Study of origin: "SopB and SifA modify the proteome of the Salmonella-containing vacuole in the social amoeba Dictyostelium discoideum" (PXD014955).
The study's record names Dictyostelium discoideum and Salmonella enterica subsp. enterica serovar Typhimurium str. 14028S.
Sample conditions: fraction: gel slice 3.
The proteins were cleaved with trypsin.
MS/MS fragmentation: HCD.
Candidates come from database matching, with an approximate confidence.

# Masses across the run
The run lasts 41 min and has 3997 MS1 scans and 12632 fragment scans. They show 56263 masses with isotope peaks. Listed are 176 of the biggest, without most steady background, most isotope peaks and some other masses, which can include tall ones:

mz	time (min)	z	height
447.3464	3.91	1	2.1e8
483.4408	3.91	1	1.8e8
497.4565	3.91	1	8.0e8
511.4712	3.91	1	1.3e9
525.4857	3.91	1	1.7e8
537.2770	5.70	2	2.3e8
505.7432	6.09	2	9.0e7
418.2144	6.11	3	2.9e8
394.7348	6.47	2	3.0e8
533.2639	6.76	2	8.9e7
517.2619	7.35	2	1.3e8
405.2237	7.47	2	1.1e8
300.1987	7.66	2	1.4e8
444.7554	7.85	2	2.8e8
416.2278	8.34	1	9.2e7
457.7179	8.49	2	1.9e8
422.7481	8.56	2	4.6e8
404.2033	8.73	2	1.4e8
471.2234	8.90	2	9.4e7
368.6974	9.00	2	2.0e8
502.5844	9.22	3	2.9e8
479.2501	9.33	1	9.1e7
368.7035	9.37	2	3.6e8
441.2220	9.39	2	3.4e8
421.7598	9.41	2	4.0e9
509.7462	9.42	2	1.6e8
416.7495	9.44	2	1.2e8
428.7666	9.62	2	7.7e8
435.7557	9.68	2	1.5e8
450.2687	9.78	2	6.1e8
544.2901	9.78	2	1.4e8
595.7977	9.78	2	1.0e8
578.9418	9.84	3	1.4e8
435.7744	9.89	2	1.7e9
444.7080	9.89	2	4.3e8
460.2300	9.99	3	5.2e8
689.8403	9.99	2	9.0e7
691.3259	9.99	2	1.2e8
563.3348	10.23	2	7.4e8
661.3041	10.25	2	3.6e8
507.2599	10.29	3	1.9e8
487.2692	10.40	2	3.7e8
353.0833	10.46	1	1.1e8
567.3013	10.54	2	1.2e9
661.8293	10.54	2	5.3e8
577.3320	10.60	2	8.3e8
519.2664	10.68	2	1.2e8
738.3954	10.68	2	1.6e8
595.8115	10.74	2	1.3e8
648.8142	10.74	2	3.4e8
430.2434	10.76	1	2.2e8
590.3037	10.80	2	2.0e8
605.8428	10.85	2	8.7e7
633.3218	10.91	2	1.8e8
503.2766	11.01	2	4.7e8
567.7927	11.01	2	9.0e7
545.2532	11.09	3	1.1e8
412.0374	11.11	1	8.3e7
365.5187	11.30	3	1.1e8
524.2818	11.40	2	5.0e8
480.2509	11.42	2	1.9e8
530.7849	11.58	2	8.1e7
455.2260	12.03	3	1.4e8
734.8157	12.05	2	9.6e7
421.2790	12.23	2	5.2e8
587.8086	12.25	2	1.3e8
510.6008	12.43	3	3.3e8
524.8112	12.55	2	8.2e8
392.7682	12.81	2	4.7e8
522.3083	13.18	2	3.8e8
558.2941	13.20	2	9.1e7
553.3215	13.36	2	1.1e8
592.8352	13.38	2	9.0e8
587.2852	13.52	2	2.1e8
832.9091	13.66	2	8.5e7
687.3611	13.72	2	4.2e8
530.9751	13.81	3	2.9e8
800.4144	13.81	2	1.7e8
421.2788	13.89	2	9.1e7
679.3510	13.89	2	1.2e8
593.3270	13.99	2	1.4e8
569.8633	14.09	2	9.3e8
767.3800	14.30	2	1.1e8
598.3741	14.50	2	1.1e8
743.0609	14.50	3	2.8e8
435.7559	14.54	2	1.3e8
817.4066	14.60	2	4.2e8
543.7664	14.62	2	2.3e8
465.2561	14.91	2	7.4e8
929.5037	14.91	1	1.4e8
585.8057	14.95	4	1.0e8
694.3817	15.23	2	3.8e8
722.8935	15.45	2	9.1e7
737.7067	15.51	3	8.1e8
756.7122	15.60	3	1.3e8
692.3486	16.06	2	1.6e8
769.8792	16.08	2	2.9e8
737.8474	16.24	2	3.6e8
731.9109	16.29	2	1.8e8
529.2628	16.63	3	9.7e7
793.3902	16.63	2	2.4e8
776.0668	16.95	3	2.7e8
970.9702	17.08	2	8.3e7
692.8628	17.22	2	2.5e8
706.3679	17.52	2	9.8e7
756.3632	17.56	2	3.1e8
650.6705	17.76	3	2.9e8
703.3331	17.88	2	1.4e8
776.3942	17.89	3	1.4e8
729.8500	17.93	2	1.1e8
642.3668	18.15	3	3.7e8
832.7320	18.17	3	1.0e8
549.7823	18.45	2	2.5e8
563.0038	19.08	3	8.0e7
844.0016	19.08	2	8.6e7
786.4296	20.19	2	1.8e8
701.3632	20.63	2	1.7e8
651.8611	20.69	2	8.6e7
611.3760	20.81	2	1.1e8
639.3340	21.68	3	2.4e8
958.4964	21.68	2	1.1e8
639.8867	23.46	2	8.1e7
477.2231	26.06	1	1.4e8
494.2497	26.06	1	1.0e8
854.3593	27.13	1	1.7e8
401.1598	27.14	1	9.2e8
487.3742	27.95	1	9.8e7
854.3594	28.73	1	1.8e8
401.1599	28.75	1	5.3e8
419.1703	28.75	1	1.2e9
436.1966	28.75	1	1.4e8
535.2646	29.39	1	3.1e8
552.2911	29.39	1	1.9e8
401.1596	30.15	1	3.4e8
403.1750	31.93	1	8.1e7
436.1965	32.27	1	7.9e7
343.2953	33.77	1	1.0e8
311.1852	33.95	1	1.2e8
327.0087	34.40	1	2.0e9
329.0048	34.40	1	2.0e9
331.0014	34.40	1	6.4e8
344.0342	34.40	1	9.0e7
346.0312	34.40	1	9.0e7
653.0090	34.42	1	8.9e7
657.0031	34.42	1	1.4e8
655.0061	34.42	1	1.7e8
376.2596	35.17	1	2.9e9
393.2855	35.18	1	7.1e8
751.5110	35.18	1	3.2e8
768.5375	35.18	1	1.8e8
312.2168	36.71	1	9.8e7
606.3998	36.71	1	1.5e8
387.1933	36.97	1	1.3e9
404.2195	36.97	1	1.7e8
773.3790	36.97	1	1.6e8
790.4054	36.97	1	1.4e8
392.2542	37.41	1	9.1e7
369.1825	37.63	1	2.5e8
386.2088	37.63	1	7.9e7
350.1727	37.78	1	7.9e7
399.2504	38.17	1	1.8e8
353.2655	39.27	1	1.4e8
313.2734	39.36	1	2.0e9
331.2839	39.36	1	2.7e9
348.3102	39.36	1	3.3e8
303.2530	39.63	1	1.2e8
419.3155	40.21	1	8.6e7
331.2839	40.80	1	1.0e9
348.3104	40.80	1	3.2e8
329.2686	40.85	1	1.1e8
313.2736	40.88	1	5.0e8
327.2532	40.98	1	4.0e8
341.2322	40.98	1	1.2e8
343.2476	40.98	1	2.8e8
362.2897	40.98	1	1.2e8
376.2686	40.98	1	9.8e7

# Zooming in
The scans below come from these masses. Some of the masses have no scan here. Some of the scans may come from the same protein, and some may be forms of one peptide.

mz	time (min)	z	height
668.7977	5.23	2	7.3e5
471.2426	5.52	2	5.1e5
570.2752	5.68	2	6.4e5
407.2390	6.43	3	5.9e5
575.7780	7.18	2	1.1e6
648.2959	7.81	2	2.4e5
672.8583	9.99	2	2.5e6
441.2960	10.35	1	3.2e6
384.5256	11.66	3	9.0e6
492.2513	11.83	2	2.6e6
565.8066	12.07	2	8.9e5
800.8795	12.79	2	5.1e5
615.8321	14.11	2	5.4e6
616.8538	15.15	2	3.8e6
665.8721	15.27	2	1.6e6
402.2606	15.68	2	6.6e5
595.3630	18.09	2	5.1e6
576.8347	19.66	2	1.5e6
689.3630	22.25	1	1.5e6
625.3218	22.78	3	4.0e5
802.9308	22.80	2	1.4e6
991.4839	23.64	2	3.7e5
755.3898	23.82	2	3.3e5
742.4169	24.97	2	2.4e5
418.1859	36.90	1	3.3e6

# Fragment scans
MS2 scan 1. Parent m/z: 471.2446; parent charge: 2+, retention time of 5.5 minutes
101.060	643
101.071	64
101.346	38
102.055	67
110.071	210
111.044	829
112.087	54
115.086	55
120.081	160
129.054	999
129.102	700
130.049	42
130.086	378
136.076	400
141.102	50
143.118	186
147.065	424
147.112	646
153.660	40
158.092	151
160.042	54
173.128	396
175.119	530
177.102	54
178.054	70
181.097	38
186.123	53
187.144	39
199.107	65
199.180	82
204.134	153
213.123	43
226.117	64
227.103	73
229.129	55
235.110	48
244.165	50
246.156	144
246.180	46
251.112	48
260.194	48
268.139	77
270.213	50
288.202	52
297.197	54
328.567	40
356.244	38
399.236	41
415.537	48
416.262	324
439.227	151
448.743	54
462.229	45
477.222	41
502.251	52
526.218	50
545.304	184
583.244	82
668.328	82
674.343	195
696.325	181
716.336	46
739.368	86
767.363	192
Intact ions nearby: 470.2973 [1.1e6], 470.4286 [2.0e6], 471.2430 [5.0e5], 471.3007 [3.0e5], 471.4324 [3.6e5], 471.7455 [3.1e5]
Sequence: [Gln->pyro-Glu]-QREEGLAR
Conf.: 99%
Assignments:
mz,ion
101.071,imm Q
102.055,imm E
112.087,imm R-17
158.092,y1-17
175.119,y1
229.129,y2-17
246.156,y2
251.112,b2-17
268.139,b2
399.236,y4-17
416.262,y4
526.218,b4
545.304,y5
583.244,b5
674.343,y6
696.325,b6
739.368,a7
767.363,b7

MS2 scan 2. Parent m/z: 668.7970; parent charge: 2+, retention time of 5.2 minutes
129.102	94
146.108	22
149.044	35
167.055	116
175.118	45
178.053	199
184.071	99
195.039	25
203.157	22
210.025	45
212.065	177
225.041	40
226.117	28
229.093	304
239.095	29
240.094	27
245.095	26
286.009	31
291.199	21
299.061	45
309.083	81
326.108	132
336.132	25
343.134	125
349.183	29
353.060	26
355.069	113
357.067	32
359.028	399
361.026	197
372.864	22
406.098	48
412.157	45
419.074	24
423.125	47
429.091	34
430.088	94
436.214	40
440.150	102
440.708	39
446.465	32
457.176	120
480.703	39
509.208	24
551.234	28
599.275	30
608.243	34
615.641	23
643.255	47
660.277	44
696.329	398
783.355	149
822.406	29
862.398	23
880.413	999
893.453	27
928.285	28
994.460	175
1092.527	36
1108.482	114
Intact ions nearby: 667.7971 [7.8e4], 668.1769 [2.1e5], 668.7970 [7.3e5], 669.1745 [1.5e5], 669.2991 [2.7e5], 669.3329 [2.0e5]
Sequence: NNNNPSPYSSSR
Conf.: 99%
Assignments:
mz,ion
175.118,y1
212.065,b2-17
229.093,b2
326.108,b3-17
343.134,b3
349.183,y3
436.214,y4
440.150,b4-17
440.708,y8(2+)
457.176,b4
599.275,y5
660.277,p-17(2+)
696.329,y6
783.355,y7
862.398,y8-18
880.413,y8
994.460,y9

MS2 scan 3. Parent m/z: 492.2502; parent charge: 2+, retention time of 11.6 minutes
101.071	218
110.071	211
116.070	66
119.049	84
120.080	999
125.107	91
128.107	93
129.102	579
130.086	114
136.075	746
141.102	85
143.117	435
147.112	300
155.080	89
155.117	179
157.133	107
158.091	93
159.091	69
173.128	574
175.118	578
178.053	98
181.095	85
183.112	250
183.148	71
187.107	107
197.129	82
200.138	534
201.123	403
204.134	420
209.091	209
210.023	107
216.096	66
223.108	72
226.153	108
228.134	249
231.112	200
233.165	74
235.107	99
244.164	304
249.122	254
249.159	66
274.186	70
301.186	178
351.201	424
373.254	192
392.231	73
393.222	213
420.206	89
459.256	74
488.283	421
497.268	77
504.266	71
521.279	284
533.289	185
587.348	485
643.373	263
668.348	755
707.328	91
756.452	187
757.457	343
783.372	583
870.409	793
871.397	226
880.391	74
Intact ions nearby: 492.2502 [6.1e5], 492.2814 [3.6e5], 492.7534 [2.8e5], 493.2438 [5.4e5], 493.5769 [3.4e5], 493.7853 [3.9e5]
Sequence: LSDFQFAR
Conf.: 99%
Assignments:
mz,ion
101.071,imm Q
120.080,imm F
158.091,y1-17
173.128,a2
175.118,y1
183.112,b2-18
201.123,b2
393.222,y3
521.279,y4
668.348,y5
783.372,y6
870.409,y7

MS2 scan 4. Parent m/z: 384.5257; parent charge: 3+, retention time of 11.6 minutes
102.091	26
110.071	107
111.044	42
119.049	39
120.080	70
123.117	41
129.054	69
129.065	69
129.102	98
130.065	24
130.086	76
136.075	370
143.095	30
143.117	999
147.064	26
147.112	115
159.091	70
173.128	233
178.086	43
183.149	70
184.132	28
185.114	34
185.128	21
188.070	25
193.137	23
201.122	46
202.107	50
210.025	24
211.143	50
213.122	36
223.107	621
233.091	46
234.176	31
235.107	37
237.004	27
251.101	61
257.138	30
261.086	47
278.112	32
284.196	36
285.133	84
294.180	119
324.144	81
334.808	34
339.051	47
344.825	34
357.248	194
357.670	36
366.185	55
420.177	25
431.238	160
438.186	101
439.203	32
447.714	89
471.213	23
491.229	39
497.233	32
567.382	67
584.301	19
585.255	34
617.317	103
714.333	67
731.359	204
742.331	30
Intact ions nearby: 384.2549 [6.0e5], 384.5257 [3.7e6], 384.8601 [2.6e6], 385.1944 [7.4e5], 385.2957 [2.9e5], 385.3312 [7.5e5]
Sequence: unassigned

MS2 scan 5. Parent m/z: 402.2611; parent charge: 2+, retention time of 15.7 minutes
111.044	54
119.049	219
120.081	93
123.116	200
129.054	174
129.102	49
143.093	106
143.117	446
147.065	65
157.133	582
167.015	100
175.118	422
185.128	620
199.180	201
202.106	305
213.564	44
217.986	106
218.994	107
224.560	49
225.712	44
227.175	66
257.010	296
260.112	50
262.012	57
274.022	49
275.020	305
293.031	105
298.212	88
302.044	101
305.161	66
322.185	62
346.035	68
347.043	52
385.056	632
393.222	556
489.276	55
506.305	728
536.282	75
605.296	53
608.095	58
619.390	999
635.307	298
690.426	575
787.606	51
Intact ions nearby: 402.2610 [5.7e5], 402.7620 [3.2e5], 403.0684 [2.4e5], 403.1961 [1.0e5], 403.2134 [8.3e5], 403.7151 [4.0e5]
Sequence: LALLAFR
Conf.: 99%
Assignments:
mz,ion
120.081,imm F
157.133,a2
175.118,y1
185.128,b2
199.180,internal LL-28
227.175,internal LL
298.212,b3
305.161,y2-17
322.185,y2
393.222,y3
489.276,y4-17
506.305,y4
619.390,y5
690.426,y6

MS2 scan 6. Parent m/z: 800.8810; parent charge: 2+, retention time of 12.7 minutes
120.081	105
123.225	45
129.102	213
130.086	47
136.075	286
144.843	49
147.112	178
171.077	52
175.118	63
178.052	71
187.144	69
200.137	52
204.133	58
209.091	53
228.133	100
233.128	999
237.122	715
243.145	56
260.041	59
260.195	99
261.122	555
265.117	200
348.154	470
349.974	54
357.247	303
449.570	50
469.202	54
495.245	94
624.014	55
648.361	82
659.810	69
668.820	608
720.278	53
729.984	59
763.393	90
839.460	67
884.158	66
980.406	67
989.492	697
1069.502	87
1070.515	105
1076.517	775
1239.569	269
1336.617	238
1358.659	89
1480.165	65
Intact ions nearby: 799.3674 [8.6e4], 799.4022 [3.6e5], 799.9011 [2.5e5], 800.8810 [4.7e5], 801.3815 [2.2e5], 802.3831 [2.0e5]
Sequence: TYPYSPEDQYPIK
Conf.: 99%
Assignments:
mz,ion
129.102,y1-18
130.086,y1-17
136.075,imm Y
147.112,y1
233.128,internal YP-28
237.122,a2
260.195,y2
261.122,internal YP
265.117,b2
348.154,internal PYS
357.247,y3
495.245,y8(2+)
648.361,y5
659.810,y11-18(2+)
668.820,y11(2+)
763.393,y6
989.492,y8
1076.517,y9
1239.569,y10

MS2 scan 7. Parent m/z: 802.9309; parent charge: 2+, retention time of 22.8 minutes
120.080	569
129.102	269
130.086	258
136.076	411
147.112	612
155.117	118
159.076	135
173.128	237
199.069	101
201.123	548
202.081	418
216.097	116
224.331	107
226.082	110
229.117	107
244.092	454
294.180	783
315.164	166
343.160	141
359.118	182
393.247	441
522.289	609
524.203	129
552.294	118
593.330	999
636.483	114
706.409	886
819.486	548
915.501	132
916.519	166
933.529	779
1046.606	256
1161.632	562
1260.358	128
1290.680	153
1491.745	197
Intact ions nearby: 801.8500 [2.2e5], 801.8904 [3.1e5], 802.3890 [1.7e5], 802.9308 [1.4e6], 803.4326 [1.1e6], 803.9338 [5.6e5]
Sequence: LSNEDLNLLAEVFK
Conf.: 99%
Assignments:
mz,ion
120.080,imm F
129.102,y1-18
130.086,y1-17
147.112,y1
173.128,a2
201.123,b2
202.081,internal SN
216.097,internal NE-28
226.082,internal NE-18
229.117,internal DL
244.092,internal NE
294.180,y2
315.164,b3
343.160,internal DLN
359.118,internal NED
393.247,y3
522.289,y4
593.330,y5
706.409,y6
819.486,y7
916.519,y8-17
933.529,y8
1046.606,y9
1161.632,y10
1290.680,y11
1491.745,y13

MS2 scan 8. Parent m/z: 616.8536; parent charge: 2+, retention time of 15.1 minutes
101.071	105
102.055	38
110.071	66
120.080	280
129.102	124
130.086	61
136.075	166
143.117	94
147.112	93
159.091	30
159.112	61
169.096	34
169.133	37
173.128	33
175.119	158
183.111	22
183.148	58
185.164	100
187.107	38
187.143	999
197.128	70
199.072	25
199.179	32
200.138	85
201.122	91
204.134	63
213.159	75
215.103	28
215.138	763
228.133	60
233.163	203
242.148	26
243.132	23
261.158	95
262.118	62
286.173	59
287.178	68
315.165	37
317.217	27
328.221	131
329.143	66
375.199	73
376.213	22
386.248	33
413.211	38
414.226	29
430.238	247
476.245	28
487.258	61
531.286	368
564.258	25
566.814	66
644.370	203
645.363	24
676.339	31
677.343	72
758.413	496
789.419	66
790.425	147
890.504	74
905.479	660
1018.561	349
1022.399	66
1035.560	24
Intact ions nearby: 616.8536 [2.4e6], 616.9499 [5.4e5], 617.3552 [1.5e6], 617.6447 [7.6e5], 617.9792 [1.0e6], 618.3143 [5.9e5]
Sequence: TIIFNITPASR
Conf.: 99%
Assignments:
mz,ion
120.080,imm F
169.096,internal PA
175.119,y1
187.143,a2
197.128,b2-18
200.138,internal NI-28
215.138,b2
228.133,internal NI
233.163,internal IF-28
261.158,internal IF
262.118,internal FN
328.221,b3
375.199,internal IFN
413.211,y4-17
430.238,y4
476.245,internal FNIT
531.286,y5
644.370,y6
758.413,y7
905.479,y8
1018.561,y9

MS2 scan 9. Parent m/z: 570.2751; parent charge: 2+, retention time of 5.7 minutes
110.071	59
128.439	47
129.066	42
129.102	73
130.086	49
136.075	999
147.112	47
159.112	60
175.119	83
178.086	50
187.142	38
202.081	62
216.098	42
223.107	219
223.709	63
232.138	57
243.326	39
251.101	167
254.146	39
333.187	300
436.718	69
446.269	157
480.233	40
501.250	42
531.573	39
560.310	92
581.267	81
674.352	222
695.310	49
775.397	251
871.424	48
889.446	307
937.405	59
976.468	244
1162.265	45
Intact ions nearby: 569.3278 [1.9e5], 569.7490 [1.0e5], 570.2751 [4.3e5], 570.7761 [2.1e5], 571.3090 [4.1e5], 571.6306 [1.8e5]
Sequence: YSNTNNITGR
Conf.: 99%
Assignments:
mz,ion
136.075,imm Y
175.119,y1
202.081,internal SN
216.098,internal NT
223.107,a2
232.138,y2
251.101,b2
333.187,y3
436.718,y8-17(2+)
446.269,y4
480.233,y9-17(2+)
560.310,y5
674.352,y6
775.397,y7
871.424,y8-18
889.446,y8
976.468,y9

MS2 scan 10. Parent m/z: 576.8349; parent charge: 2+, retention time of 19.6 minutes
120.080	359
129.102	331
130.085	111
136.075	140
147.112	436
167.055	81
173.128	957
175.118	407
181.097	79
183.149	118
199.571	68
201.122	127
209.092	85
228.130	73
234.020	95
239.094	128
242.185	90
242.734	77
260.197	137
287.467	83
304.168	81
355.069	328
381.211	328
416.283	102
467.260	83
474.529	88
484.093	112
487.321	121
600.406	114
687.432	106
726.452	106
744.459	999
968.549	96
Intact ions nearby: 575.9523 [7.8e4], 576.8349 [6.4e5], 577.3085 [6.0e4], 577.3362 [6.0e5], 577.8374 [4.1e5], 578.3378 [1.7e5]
Sequence: [Gln->pyro-Glu]-QPSIGSLAGVIK
Conf.: 99%
Assignments:
mz,ion
129.102,y1-18
130.085,y1-17
147.112,y1
181.097,a2
209.092,b2
242.185,y2-18
260.197,y2
416.283,y4
487.321,y5
600.406,y6
687.432,y7
726.452,y8-18
744.459,y8

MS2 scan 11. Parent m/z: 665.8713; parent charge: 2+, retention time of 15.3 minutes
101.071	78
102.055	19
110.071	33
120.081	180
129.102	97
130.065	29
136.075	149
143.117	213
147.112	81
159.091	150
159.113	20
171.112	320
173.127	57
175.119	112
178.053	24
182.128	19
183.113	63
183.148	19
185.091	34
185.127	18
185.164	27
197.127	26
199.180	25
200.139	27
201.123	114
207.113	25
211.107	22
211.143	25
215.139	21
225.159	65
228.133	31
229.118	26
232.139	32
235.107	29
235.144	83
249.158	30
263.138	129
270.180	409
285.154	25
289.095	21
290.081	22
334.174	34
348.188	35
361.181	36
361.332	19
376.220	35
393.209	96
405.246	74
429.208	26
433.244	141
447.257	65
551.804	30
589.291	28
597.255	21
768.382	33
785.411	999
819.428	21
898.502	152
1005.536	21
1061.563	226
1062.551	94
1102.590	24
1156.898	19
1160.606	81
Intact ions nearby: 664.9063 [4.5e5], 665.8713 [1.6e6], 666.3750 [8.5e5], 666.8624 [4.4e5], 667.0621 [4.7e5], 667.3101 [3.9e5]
Sequence: AVVYIPVVEEGR
Conf.: 99%
Assignments:
mz,ion
102.055,imm E
136.075,imm Y
143.117,a2
171.112,b2
175.119,y1
183.148,internal IP-28
197.127,internal PV
201.123,internal VE-28
211.107,internal VE-18
211.143,internal IP
229.118,internal VE
232.139,y2
235.144,internal VY-28
263.138,internal VY
270.180,b3
361.181,y3
376.220,internal VYI
393.209,y7(2+)
405.246,a4
433.244,b4
589.291,y5
768.382,y7-17
785.411,y7
898.502,y8
1061.563,y9

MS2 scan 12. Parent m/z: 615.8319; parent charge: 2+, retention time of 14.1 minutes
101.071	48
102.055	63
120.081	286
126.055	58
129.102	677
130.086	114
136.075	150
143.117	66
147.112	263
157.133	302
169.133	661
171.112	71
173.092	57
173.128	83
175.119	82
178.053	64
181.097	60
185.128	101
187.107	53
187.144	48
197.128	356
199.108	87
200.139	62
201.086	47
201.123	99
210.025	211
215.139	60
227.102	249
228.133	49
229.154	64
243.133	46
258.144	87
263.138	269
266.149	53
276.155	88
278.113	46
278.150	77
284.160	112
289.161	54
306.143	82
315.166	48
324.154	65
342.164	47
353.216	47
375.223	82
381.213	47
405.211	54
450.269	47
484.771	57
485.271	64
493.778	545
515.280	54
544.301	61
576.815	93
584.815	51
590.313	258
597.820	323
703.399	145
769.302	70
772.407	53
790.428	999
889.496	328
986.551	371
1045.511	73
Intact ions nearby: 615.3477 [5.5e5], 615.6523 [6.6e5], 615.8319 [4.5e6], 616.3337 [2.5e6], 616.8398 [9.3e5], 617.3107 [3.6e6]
Sequence: [Acetyl]-TTPVSLSQVEK
Conf.: 99%
Assignments:
mz,ion
101.071,imm Q
102.055,imm E
129.102,y1-18
130.086,y1-17
147.112,y1
169.133,internal PV-28
171.112,internal TP-28
173.128,internal SL-28
181.097,internal TP-18
187.107,internal VS
197.128,internal PV
199.108,internal TP
200.139,internal QV-28
201.123,internal SL
227.102,b2-18
228.133,internal QV
258.144,y2-18
266.149,internal PVS-18
276.155,y2
284.160,internal PVS
315.166,internal SQV
324.154,b3-18
342.164,b3
375.223,y3
484.771,y9-18(2+)
485.271,y4-18
493.778,y9(2+)
544.301,y10(2+)
590.313,y5
703.399,y6
790.428,y7
889.496,y8
986.551,y9

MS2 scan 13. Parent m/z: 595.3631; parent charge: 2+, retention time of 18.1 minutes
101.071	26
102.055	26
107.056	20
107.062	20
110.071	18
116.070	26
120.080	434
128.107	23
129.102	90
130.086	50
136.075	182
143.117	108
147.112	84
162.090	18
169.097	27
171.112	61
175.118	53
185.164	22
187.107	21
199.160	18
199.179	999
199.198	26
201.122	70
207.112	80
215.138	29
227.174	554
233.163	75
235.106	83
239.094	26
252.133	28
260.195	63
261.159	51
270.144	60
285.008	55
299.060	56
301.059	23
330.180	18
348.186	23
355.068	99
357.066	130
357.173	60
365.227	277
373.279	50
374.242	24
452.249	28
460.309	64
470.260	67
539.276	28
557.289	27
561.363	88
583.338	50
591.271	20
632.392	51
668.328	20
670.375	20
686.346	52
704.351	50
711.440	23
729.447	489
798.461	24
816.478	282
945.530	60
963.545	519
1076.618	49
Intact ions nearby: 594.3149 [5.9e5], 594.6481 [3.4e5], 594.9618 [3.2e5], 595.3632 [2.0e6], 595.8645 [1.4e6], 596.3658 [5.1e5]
Sequence: LLFSPATSLLK
Conf.: 99%
Assignments:
mz,ion
120.080,imm F
129.102,y1-18
130.086,y1-17
147.112,y1
169.097,internal PA
199.179,a2
201.122,internal SL
207.112,internal FS-28
227.174,b2
233.163,internal LF-28
235.106,internal FS
252.133,internal PAT-18
260.195,y2
261.159,internal LF
270.144,internal PAT
357.173,internal SPAT
365.227,y7(2+)
373.279,y3
374.242,b3
460.309,y4
470.260,internal PATSL
561.363,y5
583.338,internal PATSLL
632.392,y6
711.440,y7-18
729.447,y7
798.461,y8-18
816.478,y8
945.530,y9-18
963.545,y9

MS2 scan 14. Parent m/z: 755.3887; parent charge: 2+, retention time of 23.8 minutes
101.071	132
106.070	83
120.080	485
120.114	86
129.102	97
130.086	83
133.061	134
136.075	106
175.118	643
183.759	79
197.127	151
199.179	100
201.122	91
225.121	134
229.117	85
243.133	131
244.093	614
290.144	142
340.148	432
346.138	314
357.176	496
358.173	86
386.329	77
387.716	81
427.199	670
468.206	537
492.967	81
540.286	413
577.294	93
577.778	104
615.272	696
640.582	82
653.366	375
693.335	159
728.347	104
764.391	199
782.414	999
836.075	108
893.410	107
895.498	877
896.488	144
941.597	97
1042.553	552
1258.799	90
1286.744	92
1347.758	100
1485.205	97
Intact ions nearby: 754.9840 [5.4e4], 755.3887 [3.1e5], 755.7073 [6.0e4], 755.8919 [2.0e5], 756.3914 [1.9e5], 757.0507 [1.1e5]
Sequence: [Gln->pyro-Glu]-QIDQFLELIHDR
Conf.: 99%
Assignments:
mz,ion
101.071,imm Q
120.080,imm F
175.118,y1
197.127,a2
201.122,internal ID-28
225.121,b2
229.117,internal ID
243.133,internal LE
244.093,internal DQ
290.144,y2
340.148,b3
357.176,internal IDQ
427.199,y3
468.206,b4
540.286,y4
577.294,y9-17(2+)
615.272,b5
653.366,y5
728.347,b6
764.391,y6-18
782.414,y6
895.498,y7
1042.553,y8

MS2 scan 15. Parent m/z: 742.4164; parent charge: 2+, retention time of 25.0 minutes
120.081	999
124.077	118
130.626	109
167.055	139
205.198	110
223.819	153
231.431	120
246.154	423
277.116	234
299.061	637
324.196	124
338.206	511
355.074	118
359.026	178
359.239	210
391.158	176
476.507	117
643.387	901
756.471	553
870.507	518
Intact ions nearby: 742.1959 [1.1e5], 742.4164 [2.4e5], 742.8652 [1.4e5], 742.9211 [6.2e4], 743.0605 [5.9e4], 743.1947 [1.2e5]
Sequence: [Gln->pyro-Glu]-QLIFENIGQVIAR
Conf.: 99%
Assignments:
mz,ion
120.081,imm F
246.154,y2
277.116,internal FE
338.206,b3
359.239,y3
391.158,internal FEN
643.387,y6
756.471,y7
870.507,y8

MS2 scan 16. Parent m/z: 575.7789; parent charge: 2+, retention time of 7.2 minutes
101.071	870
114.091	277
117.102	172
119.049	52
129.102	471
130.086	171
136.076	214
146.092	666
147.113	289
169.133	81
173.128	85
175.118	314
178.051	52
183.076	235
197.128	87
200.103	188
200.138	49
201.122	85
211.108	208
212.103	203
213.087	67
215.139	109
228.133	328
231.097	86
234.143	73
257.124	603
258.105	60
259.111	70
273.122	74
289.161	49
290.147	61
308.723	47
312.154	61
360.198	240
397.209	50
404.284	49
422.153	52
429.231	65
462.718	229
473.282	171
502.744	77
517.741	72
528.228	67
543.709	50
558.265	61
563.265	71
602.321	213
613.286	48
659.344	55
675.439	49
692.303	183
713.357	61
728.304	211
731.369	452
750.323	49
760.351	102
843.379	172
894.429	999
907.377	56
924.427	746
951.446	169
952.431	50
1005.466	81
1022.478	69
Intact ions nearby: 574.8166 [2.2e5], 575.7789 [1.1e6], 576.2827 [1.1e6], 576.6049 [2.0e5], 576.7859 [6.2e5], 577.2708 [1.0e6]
Sequence: QAGYDVLDNR
Conf.: 80%
Competing matches: other, 20%
Assignments:
mz,ion
101.071,a1
136.076,imm Y
175.118,y1
183.076,b2-17
200.103,b2
257.124,b3
289.161,y2
502.744,y9-18(2+)
713.357,y6-18
731.369,y6
894.429,y7
951.446,y8
1005.466,y9-17
1022.478,y9

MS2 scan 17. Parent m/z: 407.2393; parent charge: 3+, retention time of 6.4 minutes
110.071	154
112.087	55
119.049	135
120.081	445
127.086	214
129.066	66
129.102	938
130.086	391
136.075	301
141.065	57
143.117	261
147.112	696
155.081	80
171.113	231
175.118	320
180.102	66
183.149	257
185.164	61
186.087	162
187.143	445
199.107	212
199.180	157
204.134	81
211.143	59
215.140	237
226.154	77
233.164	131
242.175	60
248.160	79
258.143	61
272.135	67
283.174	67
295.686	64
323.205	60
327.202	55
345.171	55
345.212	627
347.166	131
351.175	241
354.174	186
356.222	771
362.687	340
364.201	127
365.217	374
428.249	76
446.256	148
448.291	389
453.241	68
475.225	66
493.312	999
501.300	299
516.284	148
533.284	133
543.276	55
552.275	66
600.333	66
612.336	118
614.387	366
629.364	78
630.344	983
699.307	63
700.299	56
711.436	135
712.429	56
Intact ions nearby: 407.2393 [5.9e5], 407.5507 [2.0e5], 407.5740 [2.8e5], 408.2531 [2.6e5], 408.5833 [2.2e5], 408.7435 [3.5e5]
Sequence: KPPIGPPSTPTK
Conf.: 99%
Assignments:
mz,ion
129.102,y1-18
130.086,y1-17
147.112,y1
226.154,b2
248.160,y2
258.143,y5-18(2+)
295.686,b6(2+)
323.205,b3
327.202,y3-18
345.212,y3
364.201,y7(2+)
365.217,internal PPIG
428.249,y4-18
446.256,y4
493.312,b5
533.284,y5
612.336,y6-18
630.344,y6

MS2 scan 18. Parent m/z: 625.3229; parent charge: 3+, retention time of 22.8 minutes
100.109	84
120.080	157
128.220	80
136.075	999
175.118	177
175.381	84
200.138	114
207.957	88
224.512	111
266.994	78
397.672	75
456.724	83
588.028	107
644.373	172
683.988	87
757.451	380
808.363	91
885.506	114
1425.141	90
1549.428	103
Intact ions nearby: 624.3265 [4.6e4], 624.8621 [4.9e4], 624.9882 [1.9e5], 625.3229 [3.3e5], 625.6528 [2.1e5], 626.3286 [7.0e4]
Sequence: TPSQTFYYQLENLLR picked at isotope +1
Conf.: 90%
Assignments:
mz,ion
120.080,imm F
136.075,imm Y
175.118,y1
644.373,y5
757.451,y6
808.363,b7-17
885.506,y7

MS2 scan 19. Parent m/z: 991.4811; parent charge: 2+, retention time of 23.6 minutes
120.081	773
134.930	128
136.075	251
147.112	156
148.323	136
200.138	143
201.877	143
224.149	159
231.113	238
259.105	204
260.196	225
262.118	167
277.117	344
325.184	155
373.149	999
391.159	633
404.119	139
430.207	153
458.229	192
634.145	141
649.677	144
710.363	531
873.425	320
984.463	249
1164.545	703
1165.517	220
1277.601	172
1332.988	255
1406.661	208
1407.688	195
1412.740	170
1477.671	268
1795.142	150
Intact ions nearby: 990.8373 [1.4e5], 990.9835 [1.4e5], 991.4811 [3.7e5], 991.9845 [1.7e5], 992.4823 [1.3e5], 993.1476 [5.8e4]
Sequence: EFNLAEIYQYSFTDLK picked at isotope +1
Conf.: 99%
Assignments:
mz,ion
120.081,imm F
136.075,imm Y
147.112,y1
259.105,b2-18
260.196,y2
262.118,internal FN
277.117,b2
373.149,b3-18
391.159,b3
710.363,y6
873.425,y7
984.463,y8-17
1164.545,y9
1406.661,y11

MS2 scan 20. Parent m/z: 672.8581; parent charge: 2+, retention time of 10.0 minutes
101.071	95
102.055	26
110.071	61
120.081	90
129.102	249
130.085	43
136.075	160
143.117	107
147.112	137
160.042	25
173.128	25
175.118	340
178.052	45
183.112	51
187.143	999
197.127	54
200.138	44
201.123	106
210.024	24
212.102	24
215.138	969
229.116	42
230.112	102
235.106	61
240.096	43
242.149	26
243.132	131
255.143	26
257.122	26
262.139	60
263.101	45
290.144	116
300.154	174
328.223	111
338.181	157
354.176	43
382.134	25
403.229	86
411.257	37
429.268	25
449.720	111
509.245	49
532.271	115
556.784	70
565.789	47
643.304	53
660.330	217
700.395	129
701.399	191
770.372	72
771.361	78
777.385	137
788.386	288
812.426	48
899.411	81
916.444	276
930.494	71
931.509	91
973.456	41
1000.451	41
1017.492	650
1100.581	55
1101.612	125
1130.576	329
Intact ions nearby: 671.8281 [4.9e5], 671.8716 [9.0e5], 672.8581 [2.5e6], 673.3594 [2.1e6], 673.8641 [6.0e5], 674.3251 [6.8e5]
Sequence: TLLTQQQEIDR
Conf.: 99%
Assignments:
mz,ion
101.071,imm Q
102.055,imm E
175.118,y1
187.143,a2
197.127,b2-18
201.123,internal ID-28
212.102,internal TQ-18
215.138,b2
229.116,internal ID
230.112,internal TQ
243.132,internal EI
257.122,internal QQ
290.144,y2
328.223,b3
403.229,y3
411.257,b4-18
429.268,b4
449.720,y7-18(2+)
509.245,y8(2+)
532.271,y4
556.784,y9-18(2+)
565.789,y9(2+)
643.304,y5-17
660.330,y5
770.372,y6-18
771.361,y6-17
788.386,y6
899.411,y7-17
916.444,y7
1017.492,y8
1130.576,y9

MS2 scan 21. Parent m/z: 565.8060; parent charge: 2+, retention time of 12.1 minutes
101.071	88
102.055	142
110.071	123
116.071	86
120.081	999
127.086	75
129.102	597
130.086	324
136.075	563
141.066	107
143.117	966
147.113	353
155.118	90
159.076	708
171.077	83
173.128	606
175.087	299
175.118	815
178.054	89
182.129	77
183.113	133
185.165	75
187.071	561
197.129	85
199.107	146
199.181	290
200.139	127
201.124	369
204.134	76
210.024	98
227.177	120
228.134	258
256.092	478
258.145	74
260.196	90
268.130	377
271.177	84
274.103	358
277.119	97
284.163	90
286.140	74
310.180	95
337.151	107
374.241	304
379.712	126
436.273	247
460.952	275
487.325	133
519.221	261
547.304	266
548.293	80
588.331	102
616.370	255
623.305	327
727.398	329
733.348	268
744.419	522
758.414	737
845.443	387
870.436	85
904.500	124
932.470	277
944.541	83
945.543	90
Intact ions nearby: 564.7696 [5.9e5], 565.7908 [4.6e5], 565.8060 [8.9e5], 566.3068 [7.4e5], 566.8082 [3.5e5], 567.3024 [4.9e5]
Sequence: DASIQELNIK
Conf.: 99%
Assignments:
mz,ion
101.071,imm Q
102.055,imm E
129.102,y1-18
130.086,y1-17
147.113,y1
159.076,a2
187.071,b2
256.092,b3-18
260.196,y2
274.103,b3
374.241,y3
487.325,y4
616.370,y5
727.398,y6-17
744.419,y6
944.541,y8
945.543,y8 M+1

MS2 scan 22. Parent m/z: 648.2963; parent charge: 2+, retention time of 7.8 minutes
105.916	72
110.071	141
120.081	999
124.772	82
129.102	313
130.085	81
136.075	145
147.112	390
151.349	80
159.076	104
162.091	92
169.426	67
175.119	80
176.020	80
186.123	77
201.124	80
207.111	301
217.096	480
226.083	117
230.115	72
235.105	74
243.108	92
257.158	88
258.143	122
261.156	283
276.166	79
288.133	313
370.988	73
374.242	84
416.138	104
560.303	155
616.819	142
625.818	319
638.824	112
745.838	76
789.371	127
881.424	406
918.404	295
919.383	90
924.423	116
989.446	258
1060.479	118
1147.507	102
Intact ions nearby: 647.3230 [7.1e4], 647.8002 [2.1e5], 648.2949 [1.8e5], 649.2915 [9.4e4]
Sequence: FSAAENDADINK picked at isotope +1
Conf.: 90%
Assignments:
mz,ion
120.081,imm F
129.102,y1-18
130.085,y1-17
147.112,y1
159.076,internal SA
207.111,a2
217.096,b2-18
235.105,b2
261.156,y2
288.133,b3-18
374.242,y3
416.138,internal NDAD
560.303,y5
789.371,y7
918.404,y8
989.446,y9
1060.479,y10
1147.507,y11

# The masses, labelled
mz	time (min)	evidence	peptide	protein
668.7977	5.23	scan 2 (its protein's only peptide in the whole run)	NNNNPSPYSSSR	carA-1 (rests on one peptide)
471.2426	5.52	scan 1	[Gln->pyro-Glu]-QREEGLAR	C2 NT-type domain-containing protein (Q86IC6)
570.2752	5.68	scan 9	YSNTNNITGR	C2 NT-type domain-containing protein (Q86IC6)
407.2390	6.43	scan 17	KPPIGPPSTPTK	gacW
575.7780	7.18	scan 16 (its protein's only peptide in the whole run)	QAGYDVLDNR (uncertain)	Recombinase family protein (A0A3T5MQD5), if the peptide is right (rests on one peptide)
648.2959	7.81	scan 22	FSAAENDADINK picked at isotope +1	C2 NT-type domain-containing protein (Q86IC6)
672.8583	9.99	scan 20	TLLTQQQEIDR	C2 NT-type domain-containing protein (Q86IC6)
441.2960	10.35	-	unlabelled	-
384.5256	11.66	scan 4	unlabelled	-
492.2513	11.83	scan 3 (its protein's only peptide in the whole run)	LSDFQFAR	exoc6 (rests on one peptide)
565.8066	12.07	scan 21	DASIQELNIK	C2 NT-type domain-containing protein (Q86IC6)
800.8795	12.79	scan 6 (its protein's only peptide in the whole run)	TYPYSPEDQYPIK	ncstn (rests on one peptide)
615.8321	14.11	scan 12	[Acetyl]-TTPVSLSQVEK	gacW
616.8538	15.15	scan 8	TIIFNITPASR	gacW
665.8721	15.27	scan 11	AVVYIPVVEEGR	purL
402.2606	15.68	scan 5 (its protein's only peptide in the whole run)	LALLAFR	kif1 (rests on one peptide)
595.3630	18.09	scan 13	LLFSPATSLLK	gacW
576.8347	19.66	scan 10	[Gln->pyro-Glu]-QPSIGSLAGVIK	gacW
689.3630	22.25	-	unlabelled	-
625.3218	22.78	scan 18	TPSQTFYYQLENLLR picked at isotope +1	C2 NT-type domain-containing protein (Q86IC6)
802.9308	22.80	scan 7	LSNEDLNLLAEVFK	gacW
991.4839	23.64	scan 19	EFNLAEIYQYSFTDLK picked at isotope +1	gacW
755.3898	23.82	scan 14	[Gln->pyro-Glu]-QIDQFLELIHDR	purL
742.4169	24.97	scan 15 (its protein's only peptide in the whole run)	[Gln->pyro-Glu]-QLIFENIGQVIAR	Dd5P4 (rests on one peptide)
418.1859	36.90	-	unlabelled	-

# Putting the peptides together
- Scans 1, 9, 18, 20, 21 and 22: 6 peptides of C2 NT-type domain-containing protein (DDB_G0275505, Q86IC6). These scans cover residues 193-202, 416-425, 575-585, 670-677, 898-912 and 948-959 of its 1130 residues.
- Scans 7, 8, 10, 12, 13, 17 and 19: 7 peptides of Rho GTPase-activating protein gacW (gacW, Q54G18). These scans cover residues 2-12, 123-133, 186-201, 222-235, 428-438 and 648-671 of its 1115 residues.
- Scans 11 and 14: 2 peptides of Phosphoribosylformylglycinamidine synthase (purL, Q54JC8). These scans cover residues 141-152 and 173-184 of its 1355 residues.